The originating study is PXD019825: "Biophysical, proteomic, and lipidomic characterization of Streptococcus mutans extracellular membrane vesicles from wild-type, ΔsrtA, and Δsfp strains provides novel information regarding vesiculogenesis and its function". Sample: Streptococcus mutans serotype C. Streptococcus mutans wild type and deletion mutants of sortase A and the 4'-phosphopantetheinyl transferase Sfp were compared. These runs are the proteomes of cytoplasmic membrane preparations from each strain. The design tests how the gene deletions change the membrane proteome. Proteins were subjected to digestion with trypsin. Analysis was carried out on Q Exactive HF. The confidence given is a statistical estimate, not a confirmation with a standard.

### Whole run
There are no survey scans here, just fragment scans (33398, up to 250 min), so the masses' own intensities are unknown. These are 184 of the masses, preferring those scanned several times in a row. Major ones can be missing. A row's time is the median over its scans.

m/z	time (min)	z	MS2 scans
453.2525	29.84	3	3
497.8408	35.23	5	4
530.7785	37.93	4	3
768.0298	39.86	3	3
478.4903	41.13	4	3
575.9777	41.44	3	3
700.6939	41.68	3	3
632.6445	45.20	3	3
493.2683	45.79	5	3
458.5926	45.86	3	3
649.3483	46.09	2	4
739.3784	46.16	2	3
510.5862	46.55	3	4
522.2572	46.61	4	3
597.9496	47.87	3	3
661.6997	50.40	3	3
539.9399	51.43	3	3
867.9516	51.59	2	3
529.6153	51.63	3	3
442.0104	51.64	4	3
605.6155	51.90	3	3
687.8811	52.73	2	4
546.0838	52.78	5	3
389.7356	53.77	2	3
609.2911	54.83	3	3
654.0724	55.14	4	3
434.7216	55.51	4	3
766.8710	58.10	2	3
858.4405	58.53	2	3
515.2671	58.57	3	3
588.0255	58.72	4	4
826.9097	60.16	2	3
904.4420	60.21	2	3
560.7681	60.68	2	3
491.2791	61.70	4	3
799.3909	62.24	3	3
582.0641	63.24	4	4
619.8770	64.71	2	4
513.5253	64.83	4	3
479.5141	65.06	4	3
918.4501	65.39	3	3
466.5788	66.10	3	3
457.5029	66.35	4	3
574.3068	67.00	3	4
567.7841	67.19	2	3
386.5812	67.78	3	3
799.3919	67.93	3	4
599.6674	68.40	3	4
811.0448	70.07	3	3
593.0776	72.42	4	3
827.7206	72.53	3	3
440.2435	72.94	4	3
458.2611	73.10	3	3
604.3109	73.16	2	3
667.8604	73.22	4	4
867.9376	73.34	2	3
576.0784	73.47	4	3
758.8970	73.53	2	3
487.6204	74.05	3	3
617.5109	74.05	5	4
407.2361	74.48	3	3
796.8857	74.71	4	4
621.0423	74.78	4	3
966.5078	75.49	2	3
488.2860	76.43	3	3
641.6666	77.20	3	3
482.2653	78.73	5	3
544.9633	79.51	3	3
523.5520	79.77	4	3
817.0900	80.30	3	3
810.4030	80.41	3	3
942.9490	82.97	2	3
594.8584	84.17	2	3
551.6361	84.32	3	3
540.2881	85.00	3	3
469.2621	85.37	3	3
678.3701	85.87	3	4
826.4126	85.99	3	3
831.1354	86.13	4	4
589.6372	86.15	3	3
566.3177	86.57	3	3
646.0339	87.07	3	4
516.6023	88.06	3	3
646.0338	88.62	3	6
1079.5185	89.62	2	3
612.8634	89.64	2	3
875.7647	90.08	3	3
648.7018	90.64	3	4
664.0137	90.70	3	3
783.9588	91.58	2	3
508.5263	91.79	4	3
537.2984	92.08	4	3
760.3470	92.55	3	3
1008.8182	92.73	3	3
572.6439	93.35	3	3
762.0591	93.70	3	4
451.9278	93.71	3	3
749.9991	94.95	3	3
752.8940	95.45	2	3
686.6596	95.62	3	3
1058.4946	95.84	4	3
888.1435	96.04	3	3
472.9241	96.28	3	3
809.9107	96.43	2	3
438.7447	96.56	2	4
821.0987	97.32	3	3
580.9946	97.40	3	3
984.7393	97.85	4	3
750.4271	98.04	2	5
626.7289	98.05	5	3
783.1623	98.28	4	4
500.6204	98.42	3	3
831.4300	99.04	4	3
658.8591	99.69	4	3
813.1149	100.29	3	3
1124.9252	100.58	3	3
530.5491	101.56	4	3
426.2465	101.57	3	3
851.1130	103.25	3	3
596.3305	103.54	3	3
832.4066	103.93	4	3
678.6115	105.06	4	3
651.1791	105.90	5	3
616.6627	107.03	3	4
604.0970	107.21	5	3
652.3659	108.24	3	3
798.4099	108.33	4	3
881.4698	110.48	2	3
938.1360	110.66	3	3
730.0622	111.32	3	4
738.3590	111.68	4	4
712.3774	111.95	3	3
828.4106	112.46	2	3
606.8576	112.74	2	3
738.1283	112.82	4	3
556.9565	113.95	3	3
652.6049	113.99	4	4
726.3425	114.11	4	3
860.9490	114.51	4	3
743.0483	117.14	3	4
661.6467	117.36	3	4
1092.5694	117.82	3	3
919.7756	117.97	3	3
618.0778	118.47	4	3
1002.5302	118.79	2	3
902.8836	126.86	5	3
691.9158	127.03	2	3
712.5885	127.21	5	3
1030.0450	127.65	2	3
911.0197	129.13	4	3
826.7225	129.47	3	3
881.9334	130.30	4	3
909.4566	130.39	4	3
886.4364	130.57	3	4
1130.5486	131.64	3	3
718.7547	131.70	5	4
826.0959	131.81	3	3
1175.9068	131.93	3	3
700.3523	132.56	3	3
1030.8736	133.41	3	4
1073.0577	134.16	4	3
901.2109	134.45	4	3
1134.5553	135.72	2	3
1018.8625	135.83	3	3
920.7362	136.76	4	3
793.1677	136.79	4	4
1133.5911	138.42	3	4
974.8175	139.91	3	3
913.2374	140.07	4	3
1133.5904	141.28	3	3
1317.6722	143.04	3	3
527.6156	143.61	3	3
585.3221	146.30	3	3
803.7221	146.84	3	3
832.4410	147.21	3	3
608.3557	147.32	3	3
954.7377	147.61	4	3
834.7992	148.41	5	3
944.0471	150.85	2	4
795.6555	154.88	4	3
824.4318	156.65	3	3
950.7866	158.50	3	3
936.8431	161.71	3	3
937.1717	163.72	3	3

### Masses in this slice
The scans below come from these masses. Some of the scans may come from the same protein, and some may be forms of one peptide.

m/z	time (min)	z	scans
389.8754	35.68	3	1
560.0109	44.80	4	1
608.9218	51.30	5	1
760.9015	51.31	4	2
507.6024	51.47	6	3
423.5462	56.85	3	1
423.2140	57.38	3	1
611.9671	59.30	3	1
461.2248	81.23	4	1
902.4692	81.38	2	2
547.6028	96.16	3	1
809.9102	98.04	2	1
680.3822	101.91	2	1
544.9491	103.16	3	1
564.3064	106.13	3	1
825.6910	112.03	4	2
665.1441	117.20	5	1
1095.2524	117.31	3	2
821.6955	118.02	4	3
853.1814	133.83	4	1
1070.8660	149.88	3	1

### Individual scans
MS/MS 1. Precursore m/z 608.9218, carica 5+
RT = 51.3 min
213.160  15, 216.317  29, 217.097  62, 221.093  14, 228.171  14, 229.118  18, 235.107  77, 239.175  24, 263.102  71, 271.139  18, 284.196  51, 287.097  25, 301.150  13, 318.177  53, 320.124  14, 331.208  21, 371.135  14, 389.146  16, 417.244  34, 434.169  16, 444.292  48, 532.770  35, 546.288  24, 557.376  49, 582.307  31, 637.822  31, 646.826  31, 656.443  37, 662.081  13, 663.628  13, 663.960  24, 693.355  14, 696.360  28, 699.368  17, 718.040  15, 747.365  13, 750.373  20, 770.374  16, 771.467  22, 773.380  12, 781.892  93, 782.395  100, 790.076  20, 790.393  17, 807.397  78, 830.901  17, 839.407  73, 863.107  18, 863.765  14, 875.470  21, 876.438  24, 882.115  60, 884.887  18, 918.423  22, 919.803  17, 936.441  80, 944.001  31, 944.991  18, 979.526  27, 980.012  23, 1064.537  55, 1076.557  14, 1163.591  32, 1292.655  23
Interpretation: IAVIGYGSQGHAHAQNLRDSGHDVIIGVR
Posterior probability: 90%
Protein: Ketol-acid reductoisomerase (NADP(+)) (ilvC, Q8DW43)
Fragment ions:
284.196  b3
557.376  y5
444.292  y4
656.443  y6
944.001  y17^2
637.822  b13-17^2
979.526  y18^2
771.467  y7
331.208  y3
875.470  y16^2
863.107  y24^3
919.803  y26^3
718.040  y20^3
1076.557  y20^2
Looks chimeric with: FDGNVEVKEGGFEVNGK (3+, m/z 608.96): b2 263.102, y3 318.177, b3 320.124, y4 417.244, b4 434.169, y5 546.288, y6 693.355, y7 750.373, y8 807.397, y9 936.441, y10 1064.537

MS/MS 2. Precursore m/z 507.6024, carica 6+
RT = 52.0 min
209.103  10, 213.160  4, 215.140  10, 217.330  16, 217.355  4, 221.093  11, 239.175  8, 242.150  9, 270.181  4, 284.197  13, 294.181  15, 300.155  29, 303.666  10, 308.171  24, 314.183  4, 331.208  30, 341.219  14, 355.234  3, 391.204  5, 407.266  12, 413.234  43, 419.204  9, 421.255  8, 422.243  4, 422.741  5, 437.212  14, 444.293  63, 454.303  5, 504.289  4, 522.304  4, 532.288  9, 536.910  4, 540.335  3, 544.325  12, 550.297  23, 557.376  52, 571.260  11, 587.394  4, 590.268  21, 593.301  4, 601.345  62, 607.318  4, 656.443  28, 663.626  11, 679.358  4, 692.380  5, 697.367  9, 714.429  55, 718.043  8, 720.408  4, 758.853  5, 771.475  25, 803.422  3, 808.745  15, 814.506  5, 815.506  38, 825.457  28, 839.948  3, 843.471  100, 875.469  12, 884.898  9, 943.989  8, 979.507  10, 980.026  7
Same neutral mass as scan 1, at another charge. Recurring here: scan 1's y4, y5, y6, y7, y16^2, y17^2, y18^2 and y20^3.
Interpretation: IAVIGYGSQGHAHAQNLRDSGHDVIIGVR
Posterior probability: 90%
Protein: Ketol-acid reductoisomerase (NADP(+)) (ilvC, Q8DW43)
Fragment ions:
444.293  y4
557.376  y5
331.208  y3
656.443  y6
771.475  y7
808.745  y23^3
341.219  int AVIG
284.197  b3
875.469  y16^2
979.507  y18^2
718.043  y20^3
943.989  y17^2
454.303  b5
314.183  y3-17
270.181  int VIG
839.948  y15^2

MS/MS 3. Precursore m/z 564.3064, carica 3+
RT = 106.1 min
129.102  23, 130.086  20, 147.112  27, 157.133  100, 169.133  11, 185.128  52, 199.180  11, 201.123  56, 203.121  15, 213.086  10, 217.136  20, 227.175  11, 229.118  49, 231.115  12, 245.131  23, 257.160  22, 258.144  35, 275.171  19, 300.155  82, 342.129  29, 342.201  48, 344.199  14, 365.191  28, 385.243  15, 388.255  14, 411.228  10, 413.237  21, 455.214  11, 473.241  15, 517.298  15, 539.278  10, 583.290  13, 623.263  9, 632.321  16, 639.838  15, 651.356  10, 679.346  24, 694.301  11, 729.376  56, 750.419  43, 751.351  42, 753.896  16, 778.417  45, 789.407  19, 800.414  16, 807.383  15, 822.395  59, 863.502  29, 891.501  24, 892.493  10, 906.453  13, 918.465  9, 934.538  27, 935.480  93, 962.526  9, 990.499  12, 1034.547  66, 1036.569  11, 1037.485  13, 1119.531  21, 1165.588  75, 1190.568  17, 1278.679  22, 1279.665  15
Interpretation: no confident match

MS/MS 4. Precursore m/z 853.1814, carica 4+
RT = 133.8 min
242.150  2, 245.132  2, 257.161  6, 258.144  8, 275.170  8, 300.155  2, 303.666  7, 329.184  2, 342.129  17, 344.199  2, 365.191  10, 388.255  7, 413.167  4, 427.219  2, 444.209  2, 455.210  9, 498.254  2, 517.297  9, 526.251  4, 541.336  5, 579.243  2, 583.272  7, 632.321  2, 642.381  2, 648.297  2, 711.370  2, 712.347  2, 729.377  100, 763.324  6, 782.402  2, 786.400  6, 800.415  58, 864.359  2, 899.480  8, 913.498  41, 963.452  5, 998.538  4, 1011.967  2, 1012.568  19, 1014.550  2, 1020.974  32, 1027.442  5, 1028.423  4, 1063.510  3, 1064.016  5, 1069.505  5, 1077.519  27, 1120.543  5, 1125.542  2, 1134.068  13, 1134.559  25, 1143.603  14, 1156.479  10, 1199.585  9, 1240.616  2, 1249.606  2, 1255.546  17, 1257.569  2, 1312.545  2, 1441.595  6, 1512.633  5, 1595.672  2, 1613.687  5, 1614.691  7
Interpretation: AKEDGFDTYEVGEATKLADIIMVLAPDEIQK
Posterior probability: 99%
Protein: Ketol-acid reductoisomerase (NADP(+)) (ilvC, Q8DW43)
Fragment ions:
729.377  y6
800.415  y7
913.498  y8
1020.974  b19^2
1077.519  b20^2
1012.568  y9
342.129  int PDE
1255.546  b11
1143.603  y10
1134.068  b21^2
1156.479  b10
365.191  y6^2
1199.585  b22^2
455.210  int PDEI
517.297  y4
275.170  y2
258.144  y2-17
388.255  y3
583.272  int PDEIQ
1614.691  b15 iso1
257.161  y2-18
1441.595  b13
763.324  b7
963.452  b18^2
1613.687  b15
1512.633  b14
1027.442  b9
413.167  int APDE
300.155  int LAD
344.199  int IMV
648.297  b6
712.347  y6-17
632.321  y5
1312.545  b12
1240.616  b23-17^2
1011.967  b19-18^2
444.209  b4
245.132  int IM
782.402  y7-18
1595.672  b15-18
864.359  b8
242.150  int IQ
1125.542  b21-17^2
329.184  b3
711.370  y6-18

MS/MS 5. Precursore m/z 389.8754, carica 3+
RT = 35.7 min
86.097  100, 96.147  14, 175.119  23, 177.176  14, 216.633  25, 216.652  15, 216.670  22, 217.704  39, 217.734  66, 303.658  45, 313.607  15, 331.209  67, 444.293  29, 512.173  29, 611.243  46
Interpretation: DSGHDVIIGVR
Posterior probability: 99%
Protein: Ketol-acid reductoisomerase (NADP(+)) (ilvC, Q8DW43)
Fragment ions:
86.097  L/I immonium
331.209  y3
611.243  b6
444.293  y4
512.173  b5
175.119  y1

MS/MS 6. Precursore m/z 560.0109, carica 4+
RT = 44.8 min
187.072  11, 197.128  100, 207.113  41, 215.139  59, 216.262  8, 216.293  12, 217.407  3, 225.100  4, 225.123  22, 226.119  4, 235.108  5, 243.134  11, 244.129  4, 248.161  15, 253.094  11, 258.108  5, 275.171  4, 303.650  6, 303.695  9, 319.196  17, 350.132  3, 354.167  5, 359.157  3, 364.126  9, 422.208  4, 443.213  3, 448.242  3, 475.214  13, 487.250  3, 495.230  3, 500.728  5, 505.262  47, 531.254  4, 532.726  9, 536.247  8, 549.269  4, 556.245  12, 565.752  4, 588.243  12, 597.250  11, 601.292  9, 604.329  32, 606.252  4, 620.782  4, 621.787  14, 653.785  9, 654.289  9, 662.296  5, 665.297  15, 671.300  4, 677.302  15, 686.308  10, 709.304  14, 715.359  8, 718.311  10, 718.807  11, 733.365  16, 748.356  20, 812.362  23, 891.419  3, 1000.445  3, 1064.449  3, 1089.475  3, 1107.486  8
Interpretation: SFDKAKEDGFDTYEVGEATK
Posterior probability: 99%
Protein: Ketol-acid reductoisomerase (NADP(+)) (ilvC, Q8DW43)
Fragment ions:
505.262  y5
207.113  a2
604.329  y6
319.196  y3
733.365  y7
248.161  y2
621.787  y11-17^2
715.359  y7-18
235.108  b2
258.108  int GEA
662.296  b12-18^2
671.300  b12^2
244.129  y5-18^2
620.782  b11^2
531.254  b5-18
549.269  b5
359.157  int GEAT
448.242  y4
487.250  y5-18
350.132  b3
Looks chimeric with: EIELEDHFENM[+15.9949]GAK (3+, m/z 559.92): b2 243.134, y3 275.171, y4 422.208, y5 536.247, y7 812.362, y9 1064.449

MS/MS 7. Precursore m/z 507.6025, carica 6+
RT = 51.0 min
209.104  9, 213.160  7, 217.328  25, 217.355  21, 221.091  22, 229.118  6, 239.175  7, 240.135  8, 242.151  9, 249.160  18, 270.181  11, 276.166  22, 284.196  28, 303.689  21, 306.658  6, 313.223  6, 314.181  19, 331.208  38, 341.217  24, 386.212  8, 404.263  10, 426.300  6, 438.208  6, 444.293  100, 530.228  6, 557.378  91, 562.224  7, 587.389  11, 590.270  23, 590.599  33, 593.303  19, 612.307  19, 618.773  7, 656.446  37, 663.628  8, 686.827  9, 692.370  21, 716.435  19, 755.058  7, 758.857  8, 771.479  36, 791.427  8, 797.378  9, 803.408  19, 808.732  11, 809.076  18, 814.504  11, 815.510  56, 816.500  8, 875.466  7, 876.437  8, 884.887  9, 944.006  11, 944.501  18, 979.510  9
Same precursor as scan 2. The peaks in common include that scan's y4, y5, y6, y7, y16^2, y17^2, y18^2 and y23^3.
Interpretation: IAVIGYGSQGHAHAQNLRDSGHDVIIGVR
Posterior probability: 90%
Protein: Ketol-acid reductoisomerase (NADP(+)) (ilvC, Q8DW43)
Fragment ions:
444.293  y4
557.378  y5
331.208  y3
656.446  y6
771.479  y7
284.196  b3
341.217  int AVIG
314.181  y3-17
944.501  y17^2 iso1
944.006  y17^2
270.181  int VIG
808.732  y23^3
979.510  y18^2
875.466  y16^2

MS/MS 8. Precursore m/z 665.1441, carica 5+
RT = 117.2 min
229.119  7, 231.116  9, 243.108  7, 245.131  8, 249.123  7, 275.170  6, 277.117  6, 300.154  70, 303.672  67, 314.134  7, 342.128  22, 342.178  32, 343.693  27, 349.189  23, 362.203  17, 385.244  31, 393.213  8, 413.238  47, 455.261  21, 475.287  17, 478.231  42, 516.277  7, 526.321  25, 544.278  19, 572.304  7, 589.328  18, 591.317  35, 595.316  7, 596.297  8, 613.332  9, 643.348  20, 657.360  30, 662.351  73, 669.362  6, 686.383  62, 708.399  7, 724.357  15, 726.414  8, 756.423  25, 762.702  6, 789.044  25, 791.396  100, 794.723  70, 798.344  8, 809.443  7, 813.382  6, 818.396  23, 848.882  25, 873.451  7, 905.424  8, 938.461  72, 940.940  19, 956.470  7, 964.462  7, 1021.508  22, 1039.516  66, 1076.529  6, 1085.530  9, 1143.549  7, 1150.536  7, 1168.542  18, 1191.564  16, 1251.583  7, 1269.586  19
Interpretation: LADIIMVLAPDEIQKDIYKDEIAPNLSAGK + a calcium ion in place of two protons (+37.947 Da) (site open)
Posterior probability: 40%
Protein: Ketol-acid reductoisomerase (NADP(+)) (ilvC, Q8DW43), if the peptide is right
Fragment ions:
300.154  b3
794.723  y21^3
686.383  y7
413.238  b4
385.244  a4
657.360  b6
343.693  y7^2
756.423  b7
526.321  b5
818.396  y22^3
342.128  int PDE
589.328  y6
362.203  y4
475.287  y5
1191.564  y21^2
1085.530  y19^2
572.304  y6-17
964.462  y17^2
275.170  y3
1076.529  y19-18^2
669.362  y7-17

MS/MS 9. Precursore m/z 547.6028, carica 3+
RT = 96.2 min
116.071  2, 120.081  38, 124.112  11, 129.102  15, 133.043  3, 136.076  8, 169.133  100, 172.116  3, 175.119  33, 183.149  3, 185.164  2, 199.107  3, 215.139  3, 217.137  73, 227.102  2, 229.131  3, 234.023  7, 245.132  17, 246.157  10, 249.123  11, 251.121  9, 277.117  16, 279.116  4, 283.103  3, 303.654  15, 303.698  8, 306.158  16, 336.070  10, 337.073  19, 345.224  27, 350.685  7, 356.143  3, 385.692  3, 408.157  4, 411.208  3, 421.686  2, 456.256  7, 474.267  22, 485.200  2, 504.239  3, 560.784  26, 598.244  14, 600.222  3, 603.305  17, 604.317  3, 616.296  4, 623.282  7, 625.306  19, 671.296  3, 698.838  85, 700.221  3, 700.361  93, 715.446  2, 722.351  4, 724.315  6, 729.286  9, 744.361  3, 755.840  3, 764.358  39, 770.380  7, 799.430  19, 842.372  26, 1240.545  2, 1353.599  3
Interpretation: IMFEIADVPEEVAR, carrying a sodium ion in place of a proton (+21.982 Da) at an undetermined site
Posterior probability: 90%
Protein: Large ribosomal subunit protein uL16 (rplP, Q8DS20)
Fragment ions:
700.361  y6
698.838  y12^2
217.137  a2
764.358  y13^2
120.081  F immonium
175.119  y1
345.224  y3
560.784  y10^2
842.372  b7
474.267  y4
625.306  y11^2
799.430  y7
603.305  y5
245.132  b2
277.117  int FE
249.123  int FE-28
246.157  y2
251.121  int MF-28
350.685  y6^2
456.256  y4-18
279.116  int MF
616.296  y11-18^2
408.157  int MFE
199.107  int PE-28
504.239  y9^2
755.840  y13-17^2
356.143  int PEE
229.131  y2-17
227.102  int PE

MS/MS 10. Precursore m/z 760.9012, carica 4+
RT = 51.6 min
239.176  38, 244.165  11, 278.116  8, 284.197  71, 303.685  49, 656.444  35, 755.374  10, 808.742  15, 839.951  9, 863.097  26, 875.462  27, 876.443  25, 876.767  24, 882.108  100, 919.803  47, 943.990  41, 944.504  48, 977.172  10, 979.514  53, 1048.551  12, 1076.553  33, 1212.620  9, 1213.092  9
The same neutral mass as scan 1, at another charge and at about the same time. The peaks in common include scan 1's b3, y6, y16^2, y17^2, y18^2, y20^2, y24^3 and y26^3.
Interpretation: IAVIGYGSQGHAHAQNLRDSGHDVIIGVR
Posterior probability: 90%
Protein: Ketol-acid reductoisomerase (NADP(+)) (ilvC, Q8DW43)
Fragment ions:
882.108  y25^3
284.197  b3
979.514  y18^2
919.803  y26^3
943.990  y17^2
656.444  y6
1076.553  y20^2
875.462  y16^2
863.097  y24^3
808.742  y23^3
839.951  y15^2
1212.620  y23^2

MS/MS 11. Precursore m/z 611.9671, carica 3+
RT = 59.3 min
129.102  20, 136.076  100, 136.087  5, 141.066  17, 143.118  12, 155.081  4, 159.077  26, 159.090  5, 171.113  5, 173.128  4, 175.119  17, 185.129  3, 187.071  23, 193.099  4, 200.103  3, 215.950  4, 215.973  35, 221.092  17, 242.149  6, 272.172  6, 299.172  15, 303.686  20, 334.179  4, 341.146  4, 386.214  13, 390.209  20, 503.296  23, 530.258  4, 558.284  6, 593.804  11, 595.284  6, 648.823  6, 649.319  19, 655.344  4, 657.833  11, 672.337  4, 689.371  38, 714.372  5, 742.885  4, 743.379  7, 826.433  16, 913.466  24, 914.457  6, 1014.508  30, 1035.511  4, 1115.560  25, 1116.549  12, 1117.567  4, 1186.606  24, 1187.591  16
Interpretation: GEYGLQATTSHWITNR
Posterior probability: 99%
Protein: Large ribosomal subunit protein uL16 (rplP, Q8DS20)
Fragment ions:
136.076  Y immonium
689.371  y5
1014.508  y8
159.077  a2
1115.560  y9
913.466  y7
1186.606  y10
187.071  b2
503.296  y4
390.209  y3
649.319  y11-17^2
175.119  y1
221.092  int YG
826.433  y6
299.172  int GLQ
143.118  int GL-28
657.833  y11^2
593.804  y10^2
558.284  y9^2
648.823  y11-18^2
242.149  int LQ
159.090  W immonium
714.372  y12^2
171.113  int GL
742.885  y13^2
193.099  int YG-28
672.337  y5-17
334.179  int YGL
200.103  int QA

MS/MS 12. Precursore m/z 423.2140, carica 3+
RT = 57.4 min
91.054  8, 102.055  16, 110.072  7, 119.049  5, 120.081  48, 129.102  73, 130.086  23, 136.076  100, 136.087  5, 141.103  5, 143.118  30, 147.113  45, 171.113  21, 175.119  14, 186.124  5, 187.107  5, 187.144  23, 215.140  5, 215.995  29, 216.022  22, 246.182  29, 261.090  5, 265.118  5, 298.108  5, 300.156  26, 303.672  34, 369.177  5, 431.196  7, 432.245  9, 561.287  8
Interpretation: AVEMLYEADVK
Posterior probability: 99%
Protein: Ketol-acid reductoisomerase (NADP(+)) (ilvC, Q8DW43)
Fragment ions:
136.076  Y immonium
129.102  y1-18
147.113  y1
143.118  a2
246.182  y2
300.156  b3
130.086  y1-17
171.113  b2
102.055  E immonium
432.245  y4
561.287  y5
431.196  b4
261.090  int EM

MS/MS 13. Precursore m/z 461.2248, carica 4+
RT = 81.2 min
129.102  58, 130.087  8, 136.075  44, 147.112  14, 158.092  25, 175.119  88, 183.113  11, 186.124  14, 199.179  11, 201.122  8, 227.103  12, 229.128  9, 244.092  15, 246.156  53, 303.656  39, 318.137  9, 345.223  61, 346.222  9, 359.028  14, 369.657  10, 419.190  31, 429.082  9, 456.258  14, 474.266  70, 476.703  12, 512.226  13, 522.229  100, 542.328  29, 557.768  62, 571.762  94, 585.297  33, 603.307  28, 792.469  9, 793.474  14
Against scan 9, this peptide measures about 201.08 Da heavier. Recurring here: that scan's y1, y2, y3, y4 and y5.
Interpretation: GKIMFEIADVPEEVAR and a calcium ion in place of two protons (+37.947 Da), position not fixed by the fragments
Posterior probability: 90%
Protein: Large ribosomal subunit protein uL16 (rplP, Q8DS20)
Fragment ions:
522.229  b9^2
571.762  b10^2
175.119  y1
474.266  y4
345.223  y3
246.156  y2
585.297  y5-18
603.307  y5
158.092  y1-17
186.124  b2
456.258  y4-18
512.226  y9^2
476.703  y8^2
227.103  int PE
229.128  y2-17

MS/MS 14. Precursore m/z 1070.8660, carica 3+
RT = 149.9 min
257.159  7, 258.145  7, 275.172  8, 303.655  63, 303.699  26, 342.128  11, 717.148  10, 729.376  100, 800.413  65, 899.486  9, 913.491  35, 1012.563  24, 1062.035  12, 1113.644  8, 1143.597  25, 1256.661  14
Compared with scan 4, the neutral mass is about 199.12 Da lighter. The peaks in common include scan 4's y2, y6, y7, y8, y9 and y10.
Interpretation: EDGFDTYEVGEATKLADIIMVLAPDEIQK
Posterior probability: 60%
Protein: Ketol-acid reductoisomerase (NADP(+)) (ilvC, Q8DW43), if the peptide is right
Fragment ions:
729.376  y6
800.413  y7
913.491  y8
1143.597  y10
1012.563  y9
342.128  int PDE
275.172  y2
257.159  y2-18
258.145  y2-17

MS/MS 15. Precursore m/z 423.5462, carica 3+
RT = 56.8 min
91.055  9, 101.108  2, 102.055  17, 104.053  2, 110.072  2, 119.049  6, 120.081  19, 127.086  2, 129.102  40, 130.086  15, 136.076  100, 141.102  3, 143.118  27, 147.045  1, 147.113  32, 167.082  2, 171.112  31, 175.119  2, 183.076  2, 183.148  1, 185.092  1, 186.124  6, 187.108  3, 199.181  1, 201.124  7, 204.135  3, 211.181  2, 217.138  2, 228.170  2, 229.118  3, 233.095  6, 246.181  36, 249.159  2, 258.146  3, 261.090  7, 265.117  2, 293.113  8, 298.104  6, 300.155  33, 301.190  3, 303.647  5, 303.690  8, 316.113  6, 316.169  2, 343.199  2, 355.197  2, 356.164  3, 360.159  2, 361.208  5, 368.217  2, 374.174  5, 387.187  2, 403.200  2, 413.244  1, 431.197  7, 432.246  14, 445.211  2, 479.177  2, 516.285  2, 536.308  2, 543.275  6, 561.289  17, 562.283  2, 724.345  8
Interpretation: AVEMLYEADVK picked at isotope +1
Posterior probability: 99%
Protein: Ketol-acid reductoisomerase (NADP(+)) (ilvC, Q8DW43)
Fragment ions:
136.076  Y immonium
129.102  y1-18
246.181  y2
300.155  b3
147.113  y1
171.112  b2
143.118  a2
561.289  y5
102.055  E immonium
130.086  y1-17
432.246  y4
293.113  int YE
724.345  y6
201.124  int VE-28
431.197  b4
261.090  int EM
543.275  y5-18
316.113  int EAD
298.104  int EAD-18
233.095  int EM-28
361.208  y3
374.174  int EML
356.164  int EML-18
229.118  int VE
479.177  int YEAD
360.159  int VEM
265.117  int YE-28
403.200  a4
228.170  y2-18
104.053  M immonium
101.108  K immonium
343.199  y3-18

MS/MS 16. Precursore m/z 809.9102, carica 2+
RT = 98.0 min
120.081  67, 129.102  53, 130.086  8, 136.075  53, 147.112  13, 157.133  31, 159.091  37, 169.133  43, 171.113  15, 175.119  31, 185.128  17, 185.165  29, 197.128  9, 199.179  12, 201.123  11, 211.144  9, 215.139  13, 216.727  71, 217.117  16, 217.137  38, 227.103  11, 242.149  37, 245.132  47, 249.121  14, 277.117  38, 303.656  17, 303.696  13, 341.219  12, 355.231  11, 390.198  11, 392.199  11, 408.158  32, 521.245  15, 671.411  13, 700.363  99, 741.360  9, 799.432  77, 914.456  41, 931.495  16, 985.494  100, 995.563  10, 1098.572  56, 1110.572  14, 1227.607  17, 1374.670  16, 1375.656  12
Relative to scan 9, the neutral mass is about 21.98 Da lighter. Recurring here: scan 9's b2, y1, y6 and y7.
Interpretation: IMFEIADVPEEVAR
Posterior probability: 99%
Protein: Large ribosomal subunit protein uL16 (rplP, Q8DS20)
Fragment ions:
985.494  y9
700.363  y6
799.432  y7
120.081  F immonium
1098.572  y10
245.132  b2
169.133  int VP-28
914.456  y8
217.137  a2
277.117  int FE
408.158  int MFE
175.119  y1
157.133  int IA-28
185.128  int IA
1227.607  y11
1374.670  y12
171.113  int VA
521.245  b4
249.121  int FE-28
227.103  int PE
392.199  b3
197.128  int VP

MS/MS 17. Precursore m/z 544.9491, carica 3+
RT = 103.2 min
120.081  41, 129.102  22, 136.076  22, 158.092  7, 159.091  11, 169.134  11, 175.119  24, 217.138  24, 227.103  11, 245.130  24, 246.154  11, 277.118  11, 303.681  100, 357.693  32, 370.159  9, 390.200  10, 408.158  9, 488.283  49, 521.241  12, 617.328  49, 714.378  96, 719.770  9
Relative to scan 16, the neutral mass is about 14.02 Da heavier. Recurring here: scan 16's b2, b4 and y1. Moved by the same mass: that scan's y6 to 714.378.
Interpretation: IMFEIADVPEE[+14.0157]VAR
Posterior probability: 80%
Lower-ranked matches: IMFEIADVPE[+14.0157]EVAR - 5%
Too few site-determining ions to place the modification firmly.
Protein: Large ribosomal subunit protein uL16 (rplP, Q8DS20)
Fragment ions for the first candidate:
714.378  y6
488.283  y4
617.328  y5
120.081  F immonium
357.693  y6^2
245.130  b2
175.119  y1
217.138  a2
521.241  b4
277.118  int FE
227.103  int PE
246.154  y2
390.200  int FEI
408.158  int MFE
370.159  int PEE[+14.0157]
158.092  y1-17

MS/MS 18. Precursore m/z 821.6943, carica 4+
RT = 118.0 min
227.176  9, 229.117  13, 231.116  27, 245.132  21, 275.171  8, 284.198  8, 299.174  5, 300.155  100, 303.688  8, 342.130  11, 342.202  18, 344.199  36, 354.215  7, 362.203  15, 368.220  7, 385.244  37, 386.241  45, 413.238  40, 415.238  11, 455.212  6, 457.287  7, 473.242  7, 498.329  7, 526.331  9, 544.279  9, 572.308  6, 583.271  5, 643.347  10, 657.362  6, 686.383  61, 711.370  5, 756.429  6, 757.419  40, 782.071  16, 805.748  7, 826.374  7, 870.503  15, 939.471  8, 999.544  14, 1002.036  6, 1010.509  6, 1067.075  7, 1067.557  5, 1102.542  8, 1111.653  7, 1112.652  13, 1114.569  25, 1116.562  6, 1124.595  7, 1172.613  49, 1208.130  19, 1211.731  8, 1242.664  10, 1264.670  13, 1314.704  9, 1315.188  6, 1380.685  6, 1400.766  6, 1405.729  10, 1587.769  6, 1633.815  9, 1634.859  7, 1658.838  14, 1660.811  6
Interpretation: LADIIMVLAPDEIQKDIYKDEIAPNLSAGK
Posterior probability: 99%
Protein: Ketol-acid reductoisomerase (NADP(+)) (ilvC, Q8DW43)
Fragment ions:
300.155  b3
686.383  y7
1172.613  y21^2
413.238  b4
757.419  y8
385.244  a4
344.199  int IMV
231.116  int MV
1114.569  y11
245.132  int IM
1208.130  y22^2
342.202  int DII
782.071  y21^3
362.203  y4
870.503  y9
999.544  y10
229.117  int DI
1264.670  y23^2
415.238  int MVLA
342.130  int PDE
1405.729  y13
1242.664  y12
526.331  b5
227.176  int II
275.171  y3
284.198  int VLA
805.748  y22^3
473.242  int DIIM
498.329  a5
657.362  b6
1002.036  y18^2
756.429  b7
572.308  y6-17
455.212  int PDEI
583.271  int PDEIQ
711.370  y19^3

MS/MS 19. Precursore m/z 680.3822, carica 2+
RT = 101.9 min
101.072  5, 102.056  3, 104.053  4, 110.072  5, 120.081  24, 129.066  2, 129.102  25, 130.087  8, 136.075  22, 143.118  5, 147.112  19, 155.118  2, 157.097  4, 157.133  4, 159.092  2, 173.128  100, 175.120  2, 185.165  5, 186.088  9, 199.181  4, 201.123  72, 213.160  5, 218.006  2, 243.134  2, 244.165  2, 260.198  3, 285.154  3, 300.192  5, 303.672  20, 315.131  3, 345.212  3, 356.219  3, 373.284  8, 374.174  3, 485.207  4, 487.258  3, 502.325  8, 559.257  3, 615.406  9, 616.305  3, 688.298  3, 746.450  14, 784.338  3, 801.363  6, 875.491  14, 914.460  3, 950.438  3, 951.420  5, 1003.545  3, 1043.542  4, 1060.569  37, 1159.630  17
Interpretation: SLVGQEMLELIK
Posterior probability: 99%
Protein: Zinc-dependent MarR family transcriptional regulator (IGS65_008670, A0AAX1K2R6)
Fragment ions:
173.128  a2
201.123  b2
1060.569  y9
129.102  y1-18
147.112  y1
1159.630  y10
746.450  y6
875.491  y7
615.406  y5
186.088  int GQ
130.087  y1-17
373.284  y3
502.325  y4
101.072  Q immonium
300.192  b3
185.165  int LV-28
213.160  int LV
104.053  M immonium
1043.542  y9-17
157.097  int VG
356.219  int LEL
315.131  int GQE
374.174  int EML
285.154  int VGQ
1003.545  y8
260.198  y2
487.258  int MLEL
102.056  E immonium
243.134  int LE

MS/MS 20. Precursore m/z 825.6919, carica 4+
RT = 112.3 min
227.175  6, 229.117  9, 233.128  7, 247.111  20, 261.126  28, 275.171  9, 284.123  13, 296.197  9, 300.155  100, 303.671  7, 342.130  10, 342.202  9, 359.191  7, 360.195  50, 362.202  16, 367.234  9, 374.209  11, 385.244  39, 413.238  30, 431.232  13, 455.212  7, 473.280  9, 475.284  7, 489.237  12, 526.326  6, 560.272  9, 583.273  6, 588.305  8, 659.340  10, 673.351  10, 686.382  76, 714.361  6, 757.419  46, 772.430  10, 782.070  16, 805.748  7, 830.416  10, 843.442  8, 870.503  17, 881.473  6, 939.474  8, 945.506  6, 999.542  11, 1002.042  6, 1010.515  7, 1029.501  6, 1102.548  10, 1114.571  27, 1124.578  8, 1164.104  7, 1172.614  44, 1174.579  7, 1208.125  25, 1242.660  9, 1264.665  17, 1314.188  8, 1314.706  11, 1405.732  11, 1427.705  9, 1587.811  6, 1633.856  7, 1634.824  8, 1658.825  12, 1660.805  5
Against scan 18, the neutral mass is about 15.99 Da heavier. The peaks in common include that scan's y12, y13, y18^2, y21^2, y21^3, y22^2, y22^3 and y23^2. Shifted by that mass: scan 18's b6 to 673.351, b7 to 772.430.
Interpretation: LADIIM[+15.9949]VLAPDEIQKDIYKDEIAPNLSAGK
Posterior probability: 99%
Protein: Ketol-acid reductoisomerase (NADP(+)) (ilvC, Q8DW43)
Fragment ions:
300.155  b3
686.382  y7
360.195  int IM[+15.9949]V
757.419  y8
1172.614  y21^2
385.244  a4
413.238  b4
261.126  int IM[+15.9949]
1114.571  y11
1208.125  y22^2
247.111  int M[+15.9949]V
1264.665  y23^2
870.503  y9
362.202  y4
782.070  y21^3
284.123  int APD
431.232  int M[+15.9949]VLA
489.237  int DIIM[+15.9949]
374.209  int IIM[+15.9949]
1405.732  y13
999.542  y10
772.430  b7
342.130  int PDE
673.351  b6
229.117  int DI
473.280  int IIM[+15.9949]V
342.202  int DII
275.171  y3
1242.660  y12
843.442  y23^3
1314.188  y24^2
1164.104  y21-17^2
805.748  y22^3
455.212  int PDEI
1633.856  y15
475.284  y5
945.506  y17^2
227.175  int II
526.326  b5
583.273  int PDEIQ
1002.042  y18^2
881.473  y16^2

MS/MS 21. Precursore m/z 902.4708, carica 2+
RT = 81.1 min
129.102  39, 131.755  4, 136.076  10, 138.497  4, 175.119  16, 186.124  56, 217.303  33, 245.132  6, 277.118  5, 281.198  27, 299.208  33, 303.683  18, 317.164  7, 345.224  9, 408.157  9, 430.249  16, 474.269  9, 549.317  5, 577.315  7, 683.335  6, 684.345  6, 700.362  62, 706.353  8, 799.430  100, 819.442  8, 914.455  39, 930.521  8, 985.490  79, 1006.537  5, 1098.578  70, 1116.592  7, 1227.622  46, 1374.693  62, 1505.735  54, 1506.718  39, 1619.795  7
Compared with scan 13, this peptide measures about 37.94 Da lighter. The peaks in common include scan 13's b2, y1, y3 and y4.
Interpretation: GKIMFEIADVPEEVAR
Posterior probability: 99%
Protein: Large ribosomal subunit protein uL16 (rplP, Q8DS20)
Fragment ions:
799.430  y7
985.490  y9
1098.578  y10
700.362  y6
1374.693  y12
186.124  b2
1505.735  y13
1227.622  y11
914.455  y8
299.208  b3
281.198  b3-18
430.249  b4
175.119  y1
345.224  y3
474.269  y4
408.157  int MFE
706.353  b6
819.442  b7
577.315  b5
683.335  y6-17
245.132  int IM
549.317  a5
277.118  int FE

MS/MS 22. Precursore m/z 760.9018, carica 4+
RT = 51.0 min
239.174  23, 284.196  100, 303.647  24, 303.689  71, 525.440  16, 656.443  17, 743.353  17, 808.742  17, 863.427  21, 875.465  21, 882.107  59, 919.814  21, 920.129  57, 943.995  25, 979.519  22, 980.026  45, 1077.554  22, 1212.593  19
The same precursor as scan 10. The peaks in common include that scan's y6, y16^2, y17^2, y18^2, y23^2, y23^3, y25^3 and y26^3.
Interpretation: IAVIGYGSQGHAHAQNLRDSGHDVIIGVR
Posterior probability: 90%
Protein: Ketol-acid reductoisomerase (NADP(+)) (ilvC, Q8DW43)
Fragment ions:
284.196  b3
882.107  y25^3
980.026  y18^2 iso1
943.995  y17^2
979.519  y18^2
919.814  y26^3
875.465  y16^2
1212.593  y23^2
808.742  y23^3
656.443  y6

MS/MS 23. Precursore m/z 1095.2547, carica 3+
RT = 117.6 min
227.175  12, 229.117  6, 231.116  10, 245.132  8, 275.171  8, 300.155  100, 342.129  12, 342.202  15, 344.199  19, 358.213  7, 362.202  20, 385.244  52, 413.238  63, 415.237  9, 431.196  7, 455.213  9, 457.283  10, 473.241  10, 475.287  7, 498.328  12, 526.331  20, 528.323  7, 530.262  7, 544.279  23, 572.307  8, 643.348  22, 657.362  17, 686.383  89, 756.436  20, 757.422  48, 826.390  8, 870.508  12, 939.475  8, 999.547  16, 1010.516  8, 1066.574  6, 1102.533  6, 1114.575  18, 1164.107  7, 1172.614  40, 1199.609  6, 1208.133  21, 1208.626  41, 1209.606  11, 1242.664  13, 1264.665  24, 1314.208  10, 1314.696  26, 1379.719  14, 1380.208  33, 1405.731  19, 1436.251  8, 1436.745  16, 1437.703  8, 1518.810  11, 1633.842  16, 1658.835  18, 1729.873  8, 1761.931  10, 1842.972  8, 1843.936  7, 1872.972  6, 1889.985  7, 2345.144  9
Same neutral mass as scan 18, at another charge and at about the same time. Recurring here: scan 18's y9, y10, y11, y12, y13, y21^2, y22^2 and y23^2.
Interpretation: LADIIMVLAPDEIQKDIYKDEIAPNLSAGK
Posterior probability: 99%
Protein: Ketol-acid reductoisomerase (NADP(+)) (ilvC, Q8DW43)
Fragment ions:
300.155  b3
686.383  y7
413.238  b4
385.244  a4
757.422  y8
1208.626  y22^2 iso1
1172.614  y21^2
1264.665  y23^2
1208.133  y22^2
756.436  b7
362.202  y4
526.331  b5
344.199  y4-18
1405.731  y13
1114.575  y11
657.362  b6
999.547  y10
1436.745  y26^2 iso1
1633.842  y15
342.202  int DII
1379.719  y25^2
1242.664  y12
342.129  int PDE
227.175  int II
498.328  a5
870.508  y9
1518.810  y14
1761.931  y16
1314.208  y24^2
457.283  y5-18
473.241  int DIIM
231.116  int MV
455.213  int PDEI
415.237  int MVLA
245.132  int IM
1436.251  y26^2
572.307  y6-17
275.171  y3
1889.985  y17
358.213  int IIM
1164.107  y21-17^2
475.287  y5
1872.972  y17-17
1199.609  y22-17^2
229.117  int DI
1066.574  y19^2

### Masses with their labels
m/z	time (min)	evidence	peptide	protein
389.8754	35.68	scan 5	DSGHDVIIGVR	ilvC
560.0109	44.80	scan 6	SFDKAKEDGFDTYEVGEATK	ilvC
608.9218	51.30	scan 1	IAVIGYGSQGHAHAQNLRDSGHDVIIGVR	ilvC
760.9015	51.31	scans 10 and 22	IAVIGYGSQGHAHAQNLRDSGHDVIIGVR	ilvC
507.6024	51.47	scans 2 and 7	IAVIGYGSQGHAHAQNLRDSGHDVIIGVR	ilvC
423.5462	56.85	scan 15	AVEMLYEADVK picked at isotope +1	ilvC
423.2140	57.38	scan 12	AVEMLYEADVK	ilvC
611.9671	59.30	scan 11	GEYGLQATTSHWITNR	rplP
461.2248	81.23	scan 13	GKIMFEIADVPEEVAR + a calcium ion in place of two protons (+37.947 Da) (site open)	rplP
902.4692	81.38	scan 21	GKIMFEIADVPEEVAR	rplP
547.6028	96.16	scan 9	IMFEIADVPEEVAR and a sodium ion in place of a proton (+21.982 Da), position not fixed by the fragments	rplP
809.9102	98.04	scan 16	IMFEIADVPEEVAR	rplP
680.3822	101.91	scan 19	SLVGQEMLELIK	Zinc-dependent MarR family transcriptional regulator (A0AAX1K2R6)
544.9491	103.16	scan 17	IMFEIADVPEE[+14.0157]VAR (site uncertain)	rplP
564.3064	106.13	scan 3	not assigned	-
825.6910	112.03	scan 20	LADIIM[+15.9949]VLAPDEIQKDIYKDEIAPNLSAGK	ilvC
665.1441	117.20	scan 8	LADIIMVLAPDEIQKDIYKDEIAPNLSAGK and a calcium ion in place of two protons (+37.947 Da), position not fixed by the fragments (only a guess)	ilvC, if the peptide is right
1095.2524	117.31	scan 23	LADIIMVLAPDEIQKDIYKDEIAPNLSAGK	ilvC
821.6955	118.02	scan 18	LADIIMVLAPDEIQKDIYKDEIAPNLSAGK	ilvC
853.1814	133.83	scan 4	AKEDGFDTYEVGEATKLADIIMVLAPDEIQK	ilvC
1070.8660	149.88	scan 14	EDGFDTYEVGEATKLADIIMVLAPDEIQK (uncertain)	ilvC, if the peptide is right

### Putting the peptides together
- Scans 1, 2, 4, 5, 6, 7, 10, 12, 15, 18, 20, 22 and 23: 6 peptides of Ketol-acid reductoisomerase (NADP(+)) (ilvC, Q8DW43). These scans cover residues 2-12, 21-49 and 53-102 of its 340 residues. Scans 8 and 14 may belong here too.
- Scans 9, 11, 13, 16, 17 and 21: 3 peptides of Large ribosomal subunit protein uL16 (rplP, Q8DS20). These scans cover residues 30-45 and 100-115 of its 137 residues.